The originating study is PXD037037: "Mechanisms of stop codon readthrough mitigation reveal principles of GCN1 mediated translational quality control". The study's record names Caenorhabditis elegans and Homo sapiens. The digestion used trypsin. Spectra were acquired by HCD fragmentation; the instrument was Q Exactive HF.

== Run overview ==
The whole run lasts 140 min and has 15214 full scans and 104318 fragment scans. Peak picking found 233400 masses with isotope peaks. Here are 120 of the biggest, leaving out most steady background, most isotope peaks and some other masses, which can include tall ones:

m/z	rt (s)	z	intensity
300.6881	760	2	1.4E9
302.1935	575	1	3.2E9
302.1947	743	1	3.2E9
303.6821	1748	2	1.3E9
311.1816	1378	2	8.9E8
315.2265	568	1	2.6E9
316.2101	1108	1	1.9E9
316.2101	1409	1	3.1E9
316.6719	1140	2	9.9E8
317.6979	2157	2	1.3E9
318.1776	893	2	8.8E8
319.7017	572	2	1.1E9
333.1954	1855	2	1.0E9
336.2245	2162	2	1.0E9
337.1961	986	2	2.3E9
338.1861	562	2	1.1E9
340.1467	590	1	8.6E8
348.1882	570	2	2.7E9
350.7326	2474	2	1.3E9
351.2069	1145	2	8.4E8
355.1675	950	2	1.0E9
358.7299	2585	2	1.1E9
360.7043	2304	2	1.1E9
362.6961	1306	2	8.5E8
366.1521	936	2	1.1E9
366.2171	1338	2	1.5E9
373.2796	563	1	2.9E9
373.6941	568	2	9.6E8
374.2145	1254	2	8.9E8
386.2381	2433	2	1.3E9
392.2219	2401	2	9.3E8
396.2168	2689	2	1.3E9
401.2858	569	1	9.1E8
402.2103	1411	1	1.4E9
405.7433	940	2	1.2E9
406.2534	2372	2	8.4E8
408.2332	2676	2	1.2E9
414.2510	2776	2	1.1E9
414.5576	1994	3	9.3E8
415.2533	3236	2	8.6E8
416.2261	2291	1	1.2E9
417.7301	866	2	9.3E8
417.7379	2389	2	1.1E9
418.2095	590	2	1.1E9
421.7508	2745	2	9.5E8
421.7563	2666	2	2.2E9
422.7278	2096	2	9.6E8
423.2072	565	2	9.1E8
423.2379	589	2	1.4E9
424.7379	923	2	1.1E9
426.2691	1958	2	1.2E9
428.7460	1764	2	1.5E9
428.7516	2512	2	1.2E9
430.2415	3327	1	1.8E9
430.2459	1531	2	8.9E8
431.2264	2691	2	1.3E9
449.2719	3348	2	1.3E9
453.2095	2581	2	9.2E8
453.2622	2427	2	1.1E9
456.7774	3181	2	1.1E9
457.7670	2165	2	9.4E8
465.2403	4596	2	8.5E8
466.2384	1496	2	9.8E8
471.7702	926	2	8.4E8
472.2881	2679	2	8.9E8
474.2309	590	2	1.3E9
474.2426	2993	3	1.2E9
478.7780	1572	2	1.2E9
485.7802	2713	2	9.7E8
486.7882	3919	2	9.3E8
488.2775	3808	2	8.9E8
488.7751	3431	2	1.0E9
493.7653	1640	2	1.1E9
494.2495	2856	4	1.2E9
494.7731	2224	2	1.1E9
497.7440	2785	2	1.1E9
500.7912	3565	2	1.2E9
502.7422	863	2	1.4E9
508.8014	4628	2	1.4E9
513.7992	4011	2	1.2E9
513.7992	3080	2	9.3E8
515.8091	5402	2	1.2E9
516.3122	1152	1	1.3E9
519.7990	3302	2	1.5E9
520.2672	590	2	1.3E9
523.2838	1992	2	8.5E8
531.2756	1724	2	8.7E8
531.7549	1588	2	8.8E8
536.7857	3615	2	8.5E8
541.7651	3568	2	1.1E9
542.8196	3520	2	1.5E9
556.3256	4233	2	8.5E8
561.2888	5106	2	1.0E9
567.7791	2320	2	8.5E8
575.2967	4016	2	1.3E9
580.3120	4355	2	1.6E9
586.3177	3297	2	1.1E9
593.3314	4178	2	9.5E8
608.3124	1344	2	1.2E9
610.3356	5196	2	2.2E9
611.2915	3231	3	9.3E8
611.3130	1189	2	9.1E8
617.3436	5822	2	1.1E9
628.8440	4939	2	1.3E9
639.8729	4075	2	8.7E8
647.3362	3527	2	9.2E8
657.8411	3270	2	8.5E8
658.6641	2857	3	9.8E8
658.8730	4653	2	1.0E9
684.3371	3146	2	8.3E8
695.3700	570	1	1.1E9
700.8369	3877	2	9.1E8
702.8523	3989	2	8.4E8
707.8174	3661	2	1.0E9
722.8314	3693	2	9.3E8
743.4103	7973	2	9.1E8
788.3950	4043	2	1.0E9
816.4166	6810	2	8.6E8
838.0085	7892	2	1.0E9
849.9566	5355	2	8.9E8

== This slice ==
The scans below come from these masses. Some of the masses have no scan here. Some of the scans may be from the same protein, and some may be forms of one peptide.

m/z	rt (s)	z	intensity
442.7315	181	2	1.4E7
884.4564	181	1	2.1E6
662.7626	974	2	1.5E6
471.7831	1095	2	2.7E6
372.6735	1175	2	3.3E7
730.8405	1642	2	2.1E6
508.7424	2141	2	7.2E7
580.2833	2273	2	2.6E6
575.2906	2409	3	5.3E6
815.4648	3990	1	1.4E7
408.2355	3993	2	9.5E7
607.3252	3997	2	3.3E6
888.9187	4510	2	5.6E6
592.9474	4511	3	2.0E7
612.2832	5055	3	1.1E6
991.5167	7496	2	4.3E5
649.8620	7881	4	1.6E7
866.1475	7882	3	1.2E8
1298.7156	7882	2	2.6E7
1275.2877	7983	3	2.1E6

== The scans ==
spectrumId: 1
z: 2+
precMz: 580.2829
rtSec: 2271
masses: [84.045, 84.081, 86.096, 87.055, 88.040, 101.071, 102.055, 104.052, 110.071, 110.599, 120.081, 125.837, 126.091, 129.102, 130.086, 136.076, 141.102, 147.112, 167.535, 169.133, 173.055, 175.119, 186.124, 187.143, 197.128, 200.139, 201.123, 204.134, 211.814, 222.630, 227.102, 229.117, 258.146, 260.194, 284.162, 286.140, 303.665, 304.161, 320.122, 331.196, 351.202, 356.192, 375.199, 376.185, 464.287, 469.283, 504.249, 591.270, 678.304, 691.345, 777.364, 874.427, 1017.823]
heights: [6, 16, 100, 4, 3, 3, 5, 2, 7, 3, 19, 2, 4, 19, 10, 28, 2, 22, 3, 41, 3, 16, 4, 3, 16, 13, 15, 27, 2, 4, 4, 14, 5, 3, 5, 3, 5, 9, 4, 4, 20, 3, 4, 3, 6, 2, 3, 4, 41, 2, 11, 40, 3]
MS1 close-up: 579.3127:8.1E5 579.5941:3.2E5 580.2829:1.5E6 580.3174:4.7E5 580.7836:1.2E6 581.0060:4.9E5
Annotation:
175.119 → y1
304.161 → y2
375.199 → y3
504.249 → y4
591.270 → y5
678.304 → y6
777.364 → y7
874.427 → y8
173.055 → b2
286.140 → b3
88.040 → a1
258.146 → a3
169.133 → internal-PV-CO
197.128 → internal-PV
284.162 → internal-PVS
84.045 → imm. E-H2O
86.096 → imm. L/I
102.055 → imm. E
ID: DGIPVSSEAER
Est. probability: 99%
Other possibilities: none
From: Endoplasmic reticulum-Golgi intermediate compartment protein 3 (ERGIC3, Q9Y282, Homo sapiens)

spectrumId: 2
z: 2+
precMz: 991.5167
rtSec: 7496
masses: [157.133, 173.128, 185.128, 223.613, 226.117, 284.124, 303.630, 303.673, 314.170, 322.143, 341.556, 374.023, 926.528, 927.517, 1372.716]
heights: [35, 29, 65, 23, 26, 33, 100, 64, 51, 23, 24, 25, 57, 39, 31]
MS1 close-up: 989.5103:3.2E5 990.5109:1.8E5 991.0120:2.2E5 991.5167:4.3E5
Annotation:
1372.716 → y12
185.128 → b2
314.170 → b3
926.528 → y8-CH4SO
157.133 → a2
284.124 → internal-PDA
ID: IAEFFPDAVLIM(ox)LDNQK as its M+2 isotope
Est. probability: 60%
Other possibilities: none of these - 40%
From: ER membrane protein complex subunit 9 (EMC9, Q9Y3B6, Homo sapiens), if the peptide is right

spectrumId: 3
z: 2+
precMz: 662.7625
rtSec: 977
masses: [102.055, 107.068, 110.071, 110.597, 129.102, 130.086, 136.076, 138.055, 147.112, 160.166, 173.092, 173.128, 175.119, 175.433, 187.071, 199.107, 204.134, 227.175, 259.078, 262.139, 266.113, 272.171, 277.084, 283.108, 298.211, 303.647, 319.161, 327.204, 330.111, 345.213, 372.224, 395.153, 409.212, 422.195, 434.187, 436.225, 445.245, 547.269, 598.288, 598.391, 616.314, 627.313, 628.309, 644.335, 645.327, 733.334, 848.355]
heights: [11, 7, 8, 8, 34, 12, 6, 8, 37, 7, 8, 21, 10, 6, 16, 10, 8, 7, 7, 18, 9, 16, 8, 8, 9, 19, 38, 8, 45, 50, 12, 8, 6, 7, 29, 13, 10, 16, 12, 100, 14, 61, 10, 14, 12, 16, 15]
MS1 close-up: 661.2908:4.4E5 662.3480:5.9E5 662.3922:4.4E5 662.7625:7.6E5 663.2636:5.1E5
Annotation:
147.112 → y1
262.139 → y2
319.161 → y3
434.187 → y4
547.269 → y5
733.334 → y7
848.355 → y8
129.102 → y1-H2O
130.086 → y1-NH3
330.111 → b3-H2O
102.055 → a1
173.092 → a2
ID: EAM(ox)EDGEIDGN(deam)K
Est. probability: 99%
Other possibilities: none
From: Nucleolin (NCL, P19338, Homo sapiens)

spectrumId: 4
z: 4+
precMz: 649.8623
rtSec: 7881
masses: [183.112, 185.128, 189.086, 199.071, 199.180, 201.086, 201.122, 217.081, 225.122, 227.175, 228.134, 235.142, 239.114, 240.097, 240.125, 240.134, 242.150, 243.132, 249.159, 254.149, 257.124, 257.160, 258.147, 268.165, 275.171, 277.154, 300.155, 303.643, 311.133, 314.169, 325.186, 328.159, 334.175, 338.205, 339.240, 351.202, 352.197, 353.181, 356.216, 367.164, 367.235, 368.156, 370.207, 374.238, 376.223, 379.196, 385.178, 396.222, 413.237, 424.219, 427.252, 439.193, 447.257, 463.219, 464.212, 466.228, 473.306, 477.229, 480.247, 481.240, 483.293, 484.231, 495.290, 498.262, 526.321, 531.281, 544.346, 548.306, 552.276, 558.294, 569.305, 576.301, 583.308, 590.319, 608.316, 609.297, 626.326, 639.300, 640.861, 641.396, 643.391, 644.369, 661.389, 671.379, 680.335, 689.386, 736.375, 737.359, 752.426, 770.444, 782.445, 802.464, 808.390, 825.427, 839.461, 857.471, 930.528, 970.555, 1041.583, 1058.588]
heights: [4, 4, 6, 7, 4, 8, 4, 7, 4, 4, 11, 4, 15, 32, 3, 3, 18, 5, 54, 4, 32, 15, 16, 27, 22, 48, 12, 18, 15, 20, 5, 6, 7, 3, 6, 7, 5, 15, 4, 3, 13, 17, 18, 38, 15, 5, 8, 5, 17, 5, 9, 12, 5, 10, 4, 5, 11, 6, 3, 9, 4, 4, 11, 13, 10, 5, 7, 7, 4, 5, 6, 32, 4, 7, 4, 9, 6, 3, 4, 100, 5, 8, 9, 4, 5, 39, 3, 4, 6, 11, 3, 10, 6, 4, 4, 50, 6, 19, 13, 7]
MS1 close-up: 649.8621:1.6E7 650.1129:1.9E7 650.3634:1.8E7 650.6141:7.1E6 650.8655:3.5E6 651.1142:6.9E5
Annotation:
275.171 → y2
374.238 → y3
473.306 → y4
544.346 → y5
641.396 → y6
770.444 → y7
857.471 → y8
970.555 → y9
1041.583 → y10
277.154 → b2
376.223 → b3
447.257 → b4
576.301 → b5
689.386 → b6
802.464 → b7
930.528 → b8
1058.588 → b9
257.160 → y2-H2O
258.147 → y2-NH3
752.426 → y7-H2O
839.461 → y8-H2O
558.294 → b5-H2O
671.379 → b6-H2O
249.159 → a2
548.306 → a5
661.389 → a6
183.112 → internal-LS-H2O
185.128 → internal-AL
189.086 → internal-SE-CO
199.071 → internal-SE-H2O
199.180 → internal-LI-CO
201.086 → internal-AE
201.122 → internal-LS
217.081 → internal-SE
225.122 → internal-EL-H2O
227.175 → internal-LI
228.134 → internal-VQ
242.150 → internal-IQ
243.132 → internal-EL
257.124 → internal-QQ
268.165 → internal-PAV
300.155 → internal-VAE
314.169 → internal-AEL
328.159 → internal-QQA
334.175 → internal-YVA
338.205 → internal-ELI-H2O
356.216 → internal-ELI
367.235 → internal-PAVV
370.207 → internal-IQQ
413.237 → internal-VAEL
427.252 → internal-AELI
463.219 → internal-YVAE
483.293 → internal-LIQQ
495.290 → internal-PAVVQ
498.262 → internal-QQLQ
ID: IYVAELIQQLQQQALSEPAVVQK
Est. probability: 99%
Other possibilities: none
From: Large ribosomal subunit protein bL28m (MRPL28, Q13084, Homo sapiens)

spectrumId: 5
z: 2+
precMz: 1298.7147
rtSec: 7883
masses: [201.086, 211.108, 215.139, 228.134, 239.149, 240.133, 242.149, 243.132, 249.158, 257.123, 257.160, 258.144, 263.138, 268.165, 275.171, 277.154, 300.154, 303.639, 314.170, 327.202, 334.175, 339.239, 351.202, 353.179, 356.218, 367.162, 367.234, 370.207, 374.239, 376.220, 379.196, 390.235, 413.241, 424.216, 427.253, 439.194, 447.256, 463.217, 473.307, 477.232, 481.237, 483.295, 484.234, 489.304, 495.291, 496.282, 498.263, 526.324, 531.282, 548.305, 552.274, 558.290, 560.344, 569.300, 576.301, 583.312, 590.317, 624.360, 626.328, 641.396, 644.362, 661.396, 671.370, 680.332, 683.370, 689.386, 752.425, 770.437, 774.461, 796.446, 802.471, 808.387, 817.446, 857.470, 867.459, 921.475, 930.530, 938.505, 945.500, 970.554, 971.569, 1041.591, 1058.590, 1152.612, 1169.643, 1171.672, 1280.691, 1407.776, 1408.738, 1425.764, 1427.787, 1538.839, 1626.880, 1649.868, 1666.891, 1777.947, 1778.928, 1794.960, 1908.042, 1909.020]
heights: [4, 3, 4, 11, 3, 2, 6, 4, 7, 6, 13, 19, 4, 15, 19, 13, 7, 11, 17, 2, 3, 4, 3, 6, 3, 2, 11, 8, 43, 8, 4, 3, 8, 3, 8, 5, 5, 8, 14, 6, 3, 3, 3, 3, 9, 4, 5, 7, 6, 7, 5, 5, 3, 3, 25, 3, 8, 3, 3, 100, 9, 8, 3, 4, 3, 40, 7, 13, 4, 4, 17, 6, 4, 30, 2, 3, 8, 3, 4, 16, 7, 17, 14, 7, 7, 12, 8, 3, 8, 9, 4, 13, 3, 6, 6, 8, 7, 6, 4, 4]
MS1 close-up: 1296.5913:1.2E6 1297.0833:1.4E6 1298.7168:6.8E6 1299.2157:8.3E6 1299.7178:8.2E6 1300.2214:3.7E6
Same neutral mass as scan 4, at another charge and at about the same time. Shared peaks include that scan's y2, y3, y4, y6, y7, y8, y9 and y10.
Annotation:
275.171 → y2
374.239 → y3
473.307 → y4
641.396 → y6
770.437 → y7
857.470 → y8
970.554 → y9
1041.591 → y10
1169.643 → y11
1425.764 → y13
1538.839 → y14
1666.891 → y15
1794.960 → y16
1908.042 → y17
277.154 → b2
376.220 → b3
447.256 → b4
576.301 → b5
689.386 → b6
802.471 → b7
930.530 → b8
1058.590 → b9
1171.672 → b10
1427.787 → b12
1626.880 → b14
257.160 → y2-H2O
258.144 → y2-NH3
752.425 → y7-H2O
1152.612 → y11-NH3
1280.691 → y12-NH3
1408.738 → y13-NH3
1649.868 → y15-NH3
1777.947 → y16-NH3
558.290 → b5-H2O
671.370 → b6-H2O
249.158 → a2
548.305 → a5
201.086 → internal-AE
215.139 → internal-EL-CO
228.134 → internal-VQ
242.149 → internal-IQ
243.132 → internal-EL
257.123 → internal-QQ
263.138 → internal-YV
268.165 → internal-PAV
300.154 → internal-VAE
314.170 → internal-AEL
327.202 → internal-VVQ
334.175 → internal-YVA
356.218 → internal-ELI
367.234 → internal-PAVV
370.207 → internal-IQQ
413.241 → internal-VAEL
427.253 → internal-AELI
463.217 → internal-YVAE
483.295 → internal-LIQQ
495.291 → internal-PAVVQ
498.263 → internal-QQLQ
ID: IYVAELIQQLQQQALSEPAVVQK
Est. probability: 99%
Other possibilities: none
From: Large ribosomal subunit protein bL28m (MRPL28, Q13084, Homo sapiens)

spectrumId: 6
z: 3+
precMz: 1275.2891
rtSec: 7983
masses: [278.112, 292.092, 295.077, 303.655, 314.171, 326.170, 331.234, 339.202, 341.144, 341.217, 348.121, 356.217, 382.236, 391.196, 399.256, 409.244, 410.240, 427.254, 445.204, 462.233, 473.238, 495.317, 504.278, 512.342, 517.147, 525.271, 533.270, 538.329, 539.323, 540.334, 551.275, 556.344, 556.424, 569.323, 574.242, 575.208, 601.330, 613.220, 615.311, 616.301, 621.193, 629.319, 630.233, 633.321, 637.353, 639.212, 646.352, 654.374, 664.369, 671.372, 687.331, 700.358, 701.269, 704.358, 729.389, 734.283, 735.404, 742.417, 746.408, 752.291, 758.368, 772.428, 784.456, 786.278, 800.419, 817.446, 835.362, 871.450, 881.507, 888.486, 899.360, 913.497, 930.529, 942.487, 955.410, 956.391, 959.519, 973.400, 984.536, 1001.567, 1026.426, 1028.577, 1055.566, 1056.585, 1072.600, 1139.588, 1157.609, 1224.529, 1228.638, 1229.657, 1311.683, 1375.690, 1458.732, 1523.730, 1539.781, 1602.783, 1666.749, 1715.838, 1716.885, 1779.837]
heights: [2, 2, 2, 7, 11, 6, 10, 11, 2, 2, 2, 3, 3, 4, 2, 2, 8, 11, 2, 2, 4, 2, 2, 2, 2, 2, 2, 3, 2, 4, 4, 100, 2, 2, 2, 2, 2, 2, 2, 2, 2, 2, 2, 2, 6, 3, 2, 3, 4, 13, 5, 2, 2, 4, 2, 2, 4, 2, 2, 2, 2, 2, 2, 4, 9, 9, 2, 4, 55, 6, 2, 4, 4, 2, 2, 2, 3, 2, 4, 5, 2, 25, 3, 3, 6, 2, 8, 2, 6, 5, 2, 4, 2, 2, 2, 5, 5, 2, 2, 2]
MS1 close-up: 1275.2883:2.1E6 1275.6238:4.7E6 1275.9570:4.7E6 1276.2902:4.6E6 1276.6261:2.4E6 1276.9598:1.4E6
Annotation:
331.234 → y3
556.344 → y5
671.372 → y6
784.456 → y7
881.507 → y8
1028.577 → y9
1157.609 → y10
1375.690 → y12
314.171 → b3
427.254 → b4
540.334 → b5
654.374 → b6
817.446 → b7
930.529 → b8
1001.567 → b9
1072.600 → b10
539.323 → y5-NH3
1458.732 → y13-CH4SO
1602.783 → y15-CH4SO
409.244 → b4-H2O
637.353 → b6-NH3
800.419 → b7-NH3
913.497 → b8-NH3
984.536 → b9-NH3
1055.566 → b10-NH3
512.342 → a5
278.112 → internal-NY
295.077 → internal-M(ox)M(ox)
326.170 → internal-PLD
339.202 → internal-PQL
341.144 → internal-DPQ
341.217 → internal-LLN
348.121 → internal-M(ox)AE
356.217 → internal-LEL
391.196 → internal-LNY
410.240 → internal-PQLA
445.204 → internal-AEFP
462.233 → internal-NYLA
473.238 → internal-FPLD
504.278 → internal-LLNY
664.369 → internal-PLDPQL
ID: ALELLNYLAALNDDGDLTELGSM(ox)M(ox)AEFPLDPQLAK
Est. probability: 99%
Other possibilities: none
From: ATP-dependent RNA helicase DHX15 (DHX15, O43143, Homo sapiens)

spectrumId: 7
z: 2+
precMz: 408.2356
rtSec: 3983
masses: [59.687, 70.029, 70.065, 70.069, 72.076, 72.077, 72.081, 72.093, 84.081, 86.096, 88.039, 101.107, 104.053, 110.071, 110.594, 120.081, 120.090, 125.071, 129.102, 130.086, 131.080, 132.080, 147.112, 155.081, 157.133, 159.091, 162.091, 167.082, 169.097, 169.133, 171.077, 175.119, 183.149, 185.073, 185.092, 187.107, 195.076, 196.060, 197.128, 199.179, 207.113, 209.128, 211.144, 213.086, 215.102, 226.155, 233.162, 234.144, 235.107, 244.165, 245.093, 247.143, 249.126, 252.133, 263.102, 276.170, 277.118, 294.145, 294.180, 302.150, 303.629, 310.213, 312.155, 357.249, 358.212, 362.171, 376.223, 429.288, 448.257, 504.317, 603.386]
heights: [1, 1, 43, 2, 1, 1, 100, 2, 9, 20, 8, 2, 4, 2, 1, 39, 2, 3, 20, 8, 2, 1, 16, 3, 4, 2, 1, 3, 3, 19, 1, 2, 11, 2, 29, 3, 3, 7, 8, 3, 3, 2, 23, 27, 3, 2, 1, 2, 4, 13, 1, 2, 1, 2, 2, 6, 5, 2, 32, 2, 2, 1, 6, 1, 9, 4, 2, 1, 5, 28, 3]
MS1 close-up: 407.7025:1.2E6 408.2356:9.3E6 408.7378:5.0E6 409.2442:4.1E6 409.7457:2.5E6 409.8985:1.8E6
Annotation:
147.112 → y1
294.180 → y2
504.317 → y4
603.386 → y5
213.086 → b2
312.155 → b3
129.102 → y1-H2O
130.086 → y1-NH3
276.170 → y2-H2O
195.076 → b2-H2O
294.145 → b3-H2O
88.039 → a1
185.092 → a2
169.133 → internal-PV-CO
183.149 → internal-PL-CO
197.128 → internal-PV
211.144 → internal-PL
310.213 → internal-VPL
358.212 → internal-PLF
70.065 → imm. P
72.081 → imm. V
84.081 → imm. K-NH3
86.096 → imm. L/I
101.107 → imm. K
120.081 → imm. F
ID: DPVPLFK
Est. probability: 90%
Other possibilities: none
From: Large ribosomal subunit protein bL28m (MRPL28, Q13084, Homo sapiens)

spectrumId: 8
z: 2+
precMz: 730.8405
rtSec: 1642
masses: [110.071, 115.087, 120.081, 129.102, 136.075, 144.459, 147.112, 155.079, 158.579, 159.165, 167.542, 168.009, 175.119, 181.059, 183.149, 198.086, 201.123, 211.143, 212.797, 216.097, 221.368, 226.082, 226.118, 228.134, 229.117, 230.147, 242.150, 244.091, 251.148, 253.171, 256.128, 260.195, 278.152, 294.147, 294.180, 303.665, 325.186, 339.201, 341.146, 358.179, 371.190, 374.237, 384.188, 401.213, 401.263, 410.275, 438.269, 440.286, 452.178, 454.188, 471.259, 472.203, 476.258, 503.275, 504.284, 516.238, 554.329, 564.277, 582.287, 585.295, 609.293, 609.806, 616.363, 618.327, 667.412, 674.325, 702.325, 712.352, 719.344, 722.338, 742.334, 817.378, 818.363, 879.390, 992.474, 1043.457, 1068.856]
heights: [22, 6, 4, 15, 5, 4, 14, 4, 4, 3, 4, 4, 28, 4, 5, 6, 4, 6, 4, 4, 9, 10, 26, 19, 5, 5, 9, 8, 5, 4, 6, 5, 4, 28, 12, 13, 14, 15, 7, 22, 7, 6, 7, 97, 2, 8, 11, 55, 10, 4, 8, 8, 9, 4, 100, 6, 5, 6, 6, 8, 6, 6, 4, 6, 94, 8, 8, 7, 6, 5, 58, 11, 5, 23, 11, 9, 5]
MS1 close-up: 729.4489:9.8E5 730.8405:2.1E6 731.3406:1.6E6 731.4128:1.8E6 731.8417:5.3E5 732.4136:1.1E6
Annotation:
175.119 → y1
401.213 → y3
516.238 → y4
742.334 → y6
879.390 → y7
992.474 → y8
609.293 → y10++
244.091 → b2
341.146 → b3
582.287 → b5
719.344 → b6
384.188 → y3-NH3
226.082 → b2-H2O
452.178 → b4-NH3
564.277 → b5-H2O
702.325 → b6-NH3
216.097 → a2
339.201 → internal-PQL
476.258 → internal-PQLH
110.071 → imm. H
ID: QDPQLHPEDPER
Est. probability: 99%
Other possibilities: none
From: Large ribosomal subunit protein bL28m (MRPL28, Q13084, Homo sapiens)

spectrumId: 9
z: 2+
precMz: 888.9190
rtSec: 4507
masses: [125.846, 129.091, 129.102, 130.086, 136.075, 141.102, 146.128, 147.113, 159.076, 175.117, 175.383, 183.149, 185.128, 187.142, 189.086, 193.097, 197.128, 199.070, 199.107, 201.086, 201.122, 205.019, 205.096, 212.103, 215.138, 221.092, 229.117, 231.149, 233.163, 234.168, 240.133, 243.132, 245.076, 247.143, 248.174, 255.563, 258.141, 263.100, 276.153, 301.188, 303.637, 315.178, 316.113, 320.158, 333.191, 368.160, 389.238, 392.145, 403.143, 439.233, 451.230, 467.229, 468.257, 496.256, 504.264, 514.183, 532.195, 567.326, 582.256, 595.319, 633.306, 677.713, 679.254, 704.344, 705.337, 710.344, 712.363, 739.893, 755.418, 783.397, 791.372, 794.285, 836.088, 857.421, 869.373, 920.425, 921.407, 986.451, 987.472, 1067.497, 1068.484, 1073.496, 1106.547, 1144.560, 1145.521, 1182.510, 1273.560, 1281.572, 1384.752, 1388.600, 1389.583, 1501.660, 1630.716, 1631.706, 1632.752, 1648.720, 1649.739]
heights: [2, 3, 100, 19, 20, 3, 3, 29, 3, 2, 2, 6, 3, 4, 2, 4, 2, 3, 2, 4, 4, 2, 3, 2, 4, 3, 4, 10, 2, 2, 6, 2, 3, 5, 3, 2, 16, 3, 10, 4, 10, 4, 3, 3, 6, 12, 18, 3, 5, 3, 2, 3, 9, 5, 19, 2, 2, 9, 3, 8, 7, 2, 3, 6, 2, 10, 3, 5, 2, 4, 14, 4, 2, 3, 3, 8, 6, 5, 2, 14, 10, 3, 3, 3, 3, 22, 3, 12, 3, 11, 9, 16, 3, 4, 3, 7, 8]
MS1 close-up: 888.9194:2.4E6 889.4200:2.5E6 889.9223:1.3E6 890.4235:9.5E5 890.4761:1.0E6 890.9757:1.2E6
Annotation:
147.113 → y1
276.153 → y2
389.238 → y3
504.264 → y4
633.306 → y5
704.344 → y6
791.372 → y7
920.425 → y8
1067.497 → y9
1182.510 → y10
1281.572 → y11
1648.720 → y14
333.191 → b3
496.256 → b4
595.319 → b5
710.344 → b6
857.421 → b7
986.451 → b8
1073.496 → b9
1273.560 → b11
1388.600 → b12
1501.660 → b13
1630.716 → b14
129.102 → y1-H2O
130.086 → y1-NH3
258.141 → y2-H2O
1631.706 → y14-NH3
315.178 → b3-H2O
248.174 → a2
468.257 → a4
567.326 → a5
159.076 → internal-SA
193.097 → internal-GY-CO
201.086 → internal-AE
201.122 → internal-DL-CO
205.096 → internal-FG
215.138 → internal-LE-CO
221.092 → internal-GY
229.117 → internal-DL
243.132 → internal-LE
245.076 → internal-ED
263.100 → internal-DF
316.113 → internal-AED
320.158 → internal-GYV
368.160 → internal-FGY
392.145 → internal-DFE
403.143 → internal-SAED
467.229 → internal-FGYV
136.075 → imm. Y
ID: KFGYVDFESAEDLEK
Est. probability: 99%
Other possibilities: none
From: Nucleolin (NCL, P19338, Homo sapiens)

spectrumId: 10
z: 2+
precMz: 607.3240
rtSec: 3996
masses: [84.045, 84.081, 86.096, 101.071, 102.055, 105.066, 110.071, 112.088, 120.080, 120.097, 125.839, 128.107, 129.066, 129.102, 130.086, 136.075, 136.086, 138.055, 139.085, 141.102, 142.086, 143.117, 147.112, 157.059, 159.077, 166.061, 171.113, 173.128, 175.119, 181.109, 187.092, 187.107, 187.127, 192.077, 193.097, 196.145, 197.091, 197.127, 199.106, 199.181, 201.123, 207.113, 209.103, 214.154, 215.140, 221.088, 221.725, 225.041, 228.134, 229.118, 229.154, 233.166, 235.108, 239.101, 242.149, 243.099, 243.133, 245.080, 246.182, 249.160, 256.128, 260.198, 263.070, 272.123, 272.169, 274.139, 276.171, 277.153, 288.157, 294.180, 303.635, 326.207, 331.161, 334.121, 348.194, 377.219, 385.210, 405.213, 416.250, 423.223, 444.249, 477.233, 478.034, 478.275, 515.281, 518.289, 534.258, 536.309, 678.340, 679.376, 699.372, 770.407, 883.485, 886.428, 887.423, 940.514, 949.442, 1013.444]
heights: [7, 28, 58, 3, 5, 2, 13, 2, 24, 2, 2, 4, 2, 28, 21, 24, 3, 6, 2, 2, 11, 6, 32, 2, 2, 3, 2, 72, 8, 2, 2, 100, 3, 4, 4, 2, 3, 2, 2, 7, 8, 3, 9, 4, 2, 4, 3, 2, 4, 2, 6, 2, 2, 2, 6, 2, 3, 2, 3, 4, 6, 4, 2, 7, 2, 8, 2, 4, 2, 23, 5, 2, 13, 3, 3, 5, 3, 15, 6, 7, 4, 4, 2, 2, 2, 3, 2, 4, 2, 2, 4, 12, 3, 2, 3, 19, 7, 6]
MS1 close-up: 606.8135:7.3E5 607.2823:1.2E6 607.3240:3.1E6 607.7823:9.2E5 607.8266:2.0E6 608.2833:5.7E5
Annotation:
147.112 → y1
294.180 → y2
423.223 → y3
536.309 → y4
699.372 → y5
770.407 → y6
883.485 → y7
940.514 → y8
274.139 → b2
331.161 → b3
444.249 → b4
515.281 → b5
678.340 → b6
129.102 → y1-H2O
130.086 → y1-NH3
276.171 → y2-H2O
277.153 → y2-NH3
405.213 → y3-H2O
256.128 → b2-H2O
416.250 → a4
242.149 → internal-GIA
348.194 → internal-IAY
477.233 → internal-AYIE
84.045 → imm. E-H2O
84.081 → imm. K-NH3
86.096 → imm. L/I
102.055 → imm. E
120.080 → imm. F
136.075 → imm. Y
ID: SK(cm)GIAYIEFK
Est. probability: 75%
Other possibilities: none of these - 25%
From: Nucleolin (NCL, P19338, Homo sapiens), if the peptide is right

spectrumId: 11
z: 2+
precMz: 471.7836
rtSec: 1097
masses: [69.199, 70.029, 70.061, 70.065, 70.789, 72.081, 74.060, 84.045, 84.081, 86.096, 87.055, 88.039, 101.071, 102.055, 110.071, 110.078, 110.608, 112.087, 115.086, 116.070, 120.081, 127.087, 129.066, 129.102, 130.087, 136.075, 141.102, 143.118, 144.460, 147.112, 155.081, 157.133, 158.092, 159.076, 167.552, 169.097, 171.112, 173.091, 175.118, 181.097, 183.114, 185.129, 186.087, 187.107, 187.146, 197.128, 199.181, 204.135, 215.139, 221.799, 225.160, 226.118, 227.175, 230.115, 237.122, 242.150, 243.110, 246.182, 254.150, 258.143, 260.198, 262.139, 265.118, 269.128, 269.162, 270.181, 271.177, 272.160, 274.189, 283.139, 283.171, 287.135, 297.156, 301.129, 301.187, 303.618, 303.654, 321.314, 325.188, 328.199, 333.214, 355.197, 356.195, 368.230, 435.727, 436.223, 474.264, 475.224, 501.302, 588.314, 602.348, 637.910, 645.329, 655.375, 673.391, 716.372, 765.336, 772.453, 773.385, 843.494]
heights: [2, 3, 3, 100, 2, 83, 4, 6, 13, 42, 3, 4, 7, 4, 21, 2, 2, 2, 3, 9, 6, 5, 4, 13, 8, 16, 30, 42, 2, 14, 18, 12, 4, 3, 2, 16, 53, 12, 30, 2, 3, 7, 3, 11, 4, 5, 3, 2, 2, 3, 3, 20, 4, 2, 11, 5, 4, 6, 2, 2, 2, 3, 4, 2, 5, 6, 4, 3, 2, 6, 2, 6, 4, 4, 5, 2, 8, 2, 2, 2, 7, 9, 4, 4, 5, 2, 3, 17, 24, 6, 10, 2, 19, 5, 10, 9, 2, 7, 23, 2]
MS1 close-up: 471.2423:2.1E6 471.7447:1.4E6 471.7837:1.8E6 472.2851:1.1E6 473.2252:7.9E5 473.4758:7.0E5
Annotation:
147.112 → y1
333.214 → y2
501.302 → y4
602.348 → y5
673.391 → y6
772.453 → y7
843.494 → y8
171.112 → b2
270.181 → b3
129.102 → y1-H2O
130.087 → y1-NH3
655.375 → y6-H2O
143.118 → a2
242.150 → internal-AVA
254.150 → internal-VAT-H2O
272.160 → internal-VAT
355.197 → internal-PAK(cm)
70.065 → imm. P
72.081 → imm. V
74.060 → imm. T
84.081 → imm. K-NH3
ID: VAVATPAK(cm)K
Est. probability: 75%
Other possibilities: none of these - 25%
From: Nucleolin (NCL, P19338, Homo sapiens), if the peptide is right

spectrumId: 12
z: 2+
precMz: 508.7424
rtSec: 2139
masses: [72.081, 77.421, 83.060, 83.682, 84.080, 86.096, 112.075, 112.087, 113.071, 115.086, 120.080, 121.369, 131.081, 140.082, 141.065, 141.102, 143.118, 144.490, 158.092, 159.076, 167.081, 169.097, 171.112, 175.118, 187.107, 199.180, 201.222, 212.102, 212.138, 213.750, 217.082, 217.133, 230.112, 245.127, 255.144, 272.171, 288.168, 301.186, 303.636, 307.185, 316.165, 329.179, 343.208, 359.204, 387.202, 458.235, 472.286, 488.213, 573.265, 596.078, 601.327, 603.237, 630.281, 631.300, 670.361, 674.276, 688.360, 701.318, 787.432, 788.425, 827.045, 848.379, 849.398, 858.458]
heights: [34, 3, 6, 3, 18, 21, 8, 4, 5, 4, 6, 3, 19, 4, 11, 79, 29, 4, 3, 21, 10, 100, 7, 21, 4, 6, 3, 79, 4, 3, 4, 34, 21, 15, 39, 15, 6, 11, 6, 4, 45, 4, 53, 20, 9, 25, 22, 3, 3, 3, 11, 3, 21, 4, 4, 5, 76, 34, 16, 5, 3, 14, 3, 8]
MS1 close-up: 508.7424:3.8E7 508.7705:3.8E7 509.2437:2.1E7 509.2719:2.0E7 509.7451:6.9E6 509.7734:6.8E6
Annotation: -
ID: not identified
A peptide near this m/z would explain some peaks: ASAVSELSPR (2+), giving b2 159.076, y1 175.118, b3 230.112, y2 272.171, b4 329.179, y3 359.204, y4 472.286, y5 601.327, y6 688.360, y7 787.432

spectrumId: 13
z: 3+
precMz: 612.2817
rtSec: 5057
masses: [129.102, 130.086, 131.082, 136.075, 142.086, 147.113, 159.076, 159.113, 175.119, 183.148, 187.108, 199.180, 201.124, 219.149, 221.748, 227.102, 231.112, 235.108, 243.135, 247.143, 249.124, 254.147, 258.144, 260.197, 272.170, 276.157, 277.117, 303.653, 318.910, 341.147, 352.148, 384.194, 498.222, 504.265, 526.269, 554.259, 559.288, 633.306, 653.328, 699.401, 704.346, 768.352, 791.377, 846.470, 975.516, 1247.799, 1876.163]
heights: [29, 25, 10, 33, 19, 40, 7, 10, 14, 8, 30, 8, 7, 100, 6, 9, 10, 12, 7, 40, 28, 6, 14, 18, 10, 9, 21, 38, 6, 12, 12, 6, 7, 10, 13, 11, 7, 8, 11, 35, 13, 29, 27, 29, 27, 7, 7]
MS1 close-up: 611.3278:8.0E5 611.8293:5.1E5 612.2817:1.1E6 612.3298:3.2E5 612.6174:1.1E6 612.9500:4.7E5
Relative to scan 9, this peptide measures about 58.00 Da heavier. The peaks in common include that scan's y1, y2, y4, y5, y6 and y7. Shifted by that mass: that scan's b4 to 554.259, b5 to 653.328, b6 to 768.352.
Annotation:
147.113 → y1
276.157 → y2
504.265 → y4
633.306 → y5
704.346 → y6
791.377 → y7
554.259 → b4
653.328 → b5
768.352 → b6
129.102 → y1-H2O
130.086 → y1-NH3
258.144 → y2-H2O
159.076 → b2-NH3++
159.113 → a1
136.075 → imm. Y
ID: K(cm)FGYVDFESAEDLEK
Est. probability: 75%
Other possibilities: none of these - 25%
From: Nucleolin (NCL, P19338, Homo sapiens), if the peptide is right

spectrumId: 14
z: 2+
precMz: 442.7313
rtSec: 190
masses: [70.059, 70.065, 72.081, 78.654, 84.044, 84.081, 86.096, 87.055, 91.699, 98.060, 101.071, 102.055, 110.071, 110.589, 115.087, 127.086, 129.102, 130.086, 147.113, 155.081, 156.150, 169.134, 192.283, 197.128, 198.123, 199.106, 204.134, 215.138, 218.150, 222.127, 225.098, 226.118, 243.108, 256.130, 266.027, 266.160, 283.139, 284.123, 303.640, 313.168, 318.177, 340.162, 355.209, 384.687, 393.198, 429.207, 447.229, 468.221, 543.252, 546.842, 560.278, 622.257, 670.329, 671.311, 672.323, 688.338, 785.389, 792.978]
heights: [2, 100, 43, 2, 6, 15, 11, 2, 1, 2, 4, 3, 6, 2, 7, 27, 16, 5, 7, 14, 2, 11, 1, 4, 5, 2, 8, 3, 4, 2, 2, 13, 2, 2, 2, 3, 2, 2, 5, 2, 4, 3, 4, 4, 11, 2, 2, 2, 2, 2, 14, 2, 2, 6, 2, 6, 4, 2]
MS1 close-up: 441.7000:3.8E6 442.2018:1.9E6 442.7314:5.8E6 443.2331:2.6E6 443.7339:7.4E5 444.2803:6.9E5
Annotation:
147.113 → y1
204.134 → y2
318.177 → y3
560.278 → y5
688.338 → y6
785.389 → y7
393.198 → y7++
197.128 → b2
129.102 → y1-H2O
130.086 → y1-NH3
429.207 → y4-NH3
543.252 → y5-NH3
671.311 → y6-NH3
384.687 → y7-NH3++
169.134 → a2
198.123 → internal-PQ-CO
226.118 → internal-PQ
243.108 → internal-QN
340.162 → internal-PQN
468.221 → internal-PQNQ
70.065 → imm. P
72.081 → imm. V
84.044 → imm. Q-NH3
84.081 → imm. K-NH3
87.055 → imm. N
101.071 → imm. Q
ID: VPQNQNGK
Est. probability: 99%
Other possibilities: none
From: Nucleolin (NCL, P19338, Homo sapiens)

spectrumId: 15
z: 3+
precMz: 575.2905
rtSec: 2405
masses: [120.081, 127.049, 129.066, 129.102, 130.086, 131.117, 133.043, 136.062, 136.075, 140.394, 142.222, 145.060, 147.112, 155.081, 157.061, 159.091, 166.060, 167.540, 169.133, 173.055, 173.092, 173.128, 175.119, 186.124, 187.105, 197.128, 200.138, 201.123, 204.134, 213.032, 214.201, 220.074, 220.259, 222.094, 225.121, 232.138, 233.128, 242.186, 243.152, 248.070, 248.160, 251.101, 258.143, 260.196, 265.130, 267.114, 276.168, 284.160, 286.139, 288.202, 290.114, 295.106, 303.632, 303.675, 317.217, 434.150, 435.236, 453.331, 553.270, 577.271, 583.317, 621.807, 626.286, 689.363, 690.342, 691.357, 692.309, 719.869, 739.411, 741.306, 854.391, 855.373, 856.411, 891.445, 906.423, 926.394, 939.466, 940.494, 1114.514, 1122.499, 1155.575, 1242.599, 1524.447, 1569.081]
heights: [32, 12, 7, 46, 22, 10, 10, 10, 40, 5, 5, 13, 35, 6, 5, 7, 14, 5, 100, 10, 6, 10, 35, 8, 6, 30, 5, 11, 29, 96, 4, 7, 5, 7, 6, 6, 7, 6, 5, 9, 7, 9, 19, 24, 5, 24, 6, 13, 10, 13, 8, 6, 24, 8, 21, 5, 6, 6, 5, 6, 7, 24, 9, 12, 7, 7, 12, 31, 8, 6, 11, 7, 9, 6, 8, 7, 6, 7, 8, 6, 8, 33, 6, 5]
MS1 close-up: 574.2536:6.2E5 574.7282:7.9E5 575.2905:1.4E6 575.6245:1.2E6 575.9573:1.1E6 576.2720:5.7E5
Compared with scan 1, the neutral mass is about 564.30 Da heavier. Shared peaks include that scan's b2 and b3. Shifted by that mass: that scan's y1 to 739.411 (y6 here), y5 to 1155.575 (y10 here), y6 to 1242.599 (y11 here).
Annotation:
147.112 → y1
204.134 → y2
317.217 → y3
583.317 → y5
739.411 → y6
1155.575 → y10
1242.599 → y11
621.807 → y11++
719.869 → y13++
173.055 → b2
286.139 → b3
856.411 → b9
129.102 → y1-H2O
130.086 → y1-NH3
186.124 → y2-H2O
187.105 → y2-NH3
145.060 → a2
258.143 → a3
284.160 → internal-PVS
ID: DGIPVSSEAERHELGK
Est. probability: 99%
Other possibilities: none
From: Endoplasmic reticulum-Golgi intermediate compartment protein 3 (ERGIC3, Q9Y282, Homo sapiens)

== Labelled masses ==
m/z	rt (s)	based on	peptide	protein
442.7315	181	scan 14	VPQNQNGK	NCL
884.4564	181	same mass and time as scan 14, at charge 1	VPQNQNGK	NCL
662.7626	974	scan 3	EAM(ox)EDGEIDGN(deam)K	NCL
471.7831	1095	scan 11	VAVATPAK(cm)K (uncertain)	NCL, if the peptide is right
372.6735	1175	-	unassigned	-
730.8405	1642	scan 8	QDPQLHPEDPER	MRPL28
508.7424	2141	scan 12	unassigned	-
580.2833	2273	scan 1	DGIPVSSEAER	ERGIC3
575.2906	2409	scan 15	DGIPVSSEAERHELGK	ERGIC3
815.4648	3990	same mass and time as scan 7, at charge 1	DPVPLFK	MRPL28
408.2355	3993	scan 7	DPVPLFK	MRPL28
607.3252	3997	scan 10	SK(cm)GIAYIEFK (uncertain)	NCL, if the peptide is right
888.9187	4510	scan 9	KFGYVDFESAEDLEK	NCL
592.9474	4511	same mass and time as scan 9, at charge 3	KFGYVDFESAEDLEK	NCL
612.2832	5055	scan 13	K(cm)FGYVDFESAEDLEK (uncertain)	NCL, if the peptide is right
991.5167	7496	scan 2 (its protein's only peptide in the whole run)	IAEFFPDAVLIM(ox)LDNQK as its M+2 isotope (uncertain)	EMC9, if the peptide is right (rests on one peptide)
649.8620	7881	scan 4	IYVAELIQQLQQQALSEPAVVQK	MRPL28
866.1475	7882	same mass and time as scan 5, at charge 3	IYVAELIQQLQQQALSEPAVVQK	MRPL28
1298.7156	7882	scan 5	IYVAELIQQLQQQALSEPAVVQK	MRPL28
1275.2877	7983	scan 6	ALELLNYLAALNDDGDLTELGSM(ox)M(ox)AEFPLDPQLAK	DHX15

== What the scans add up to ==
- Scans 1 and 15: 2 peptides of Endoplasmic reticulum-Golgi intermediate compartment protein 3 (ERGIC3, Q9Y282, Homo sapiens). These scans cover residues 111-126 of its 383 residues.
- Scans 3, 9 and 14: 3 peptides of Nucleolin (NCL, P19338, Homo sapiens). These scans cover residues 348-362, 514-521 and 628-639 of its 710 residues. Scans 10, 11 and 13 may belong here too.
- Scans 4, 5, 7 and 8: 3 peptides of Large ribosomal subunit protein bL28m (MRPL28, Q13084, Homo sapiens). These scans cover residues 172-183 and 222-251 of its 256 residues.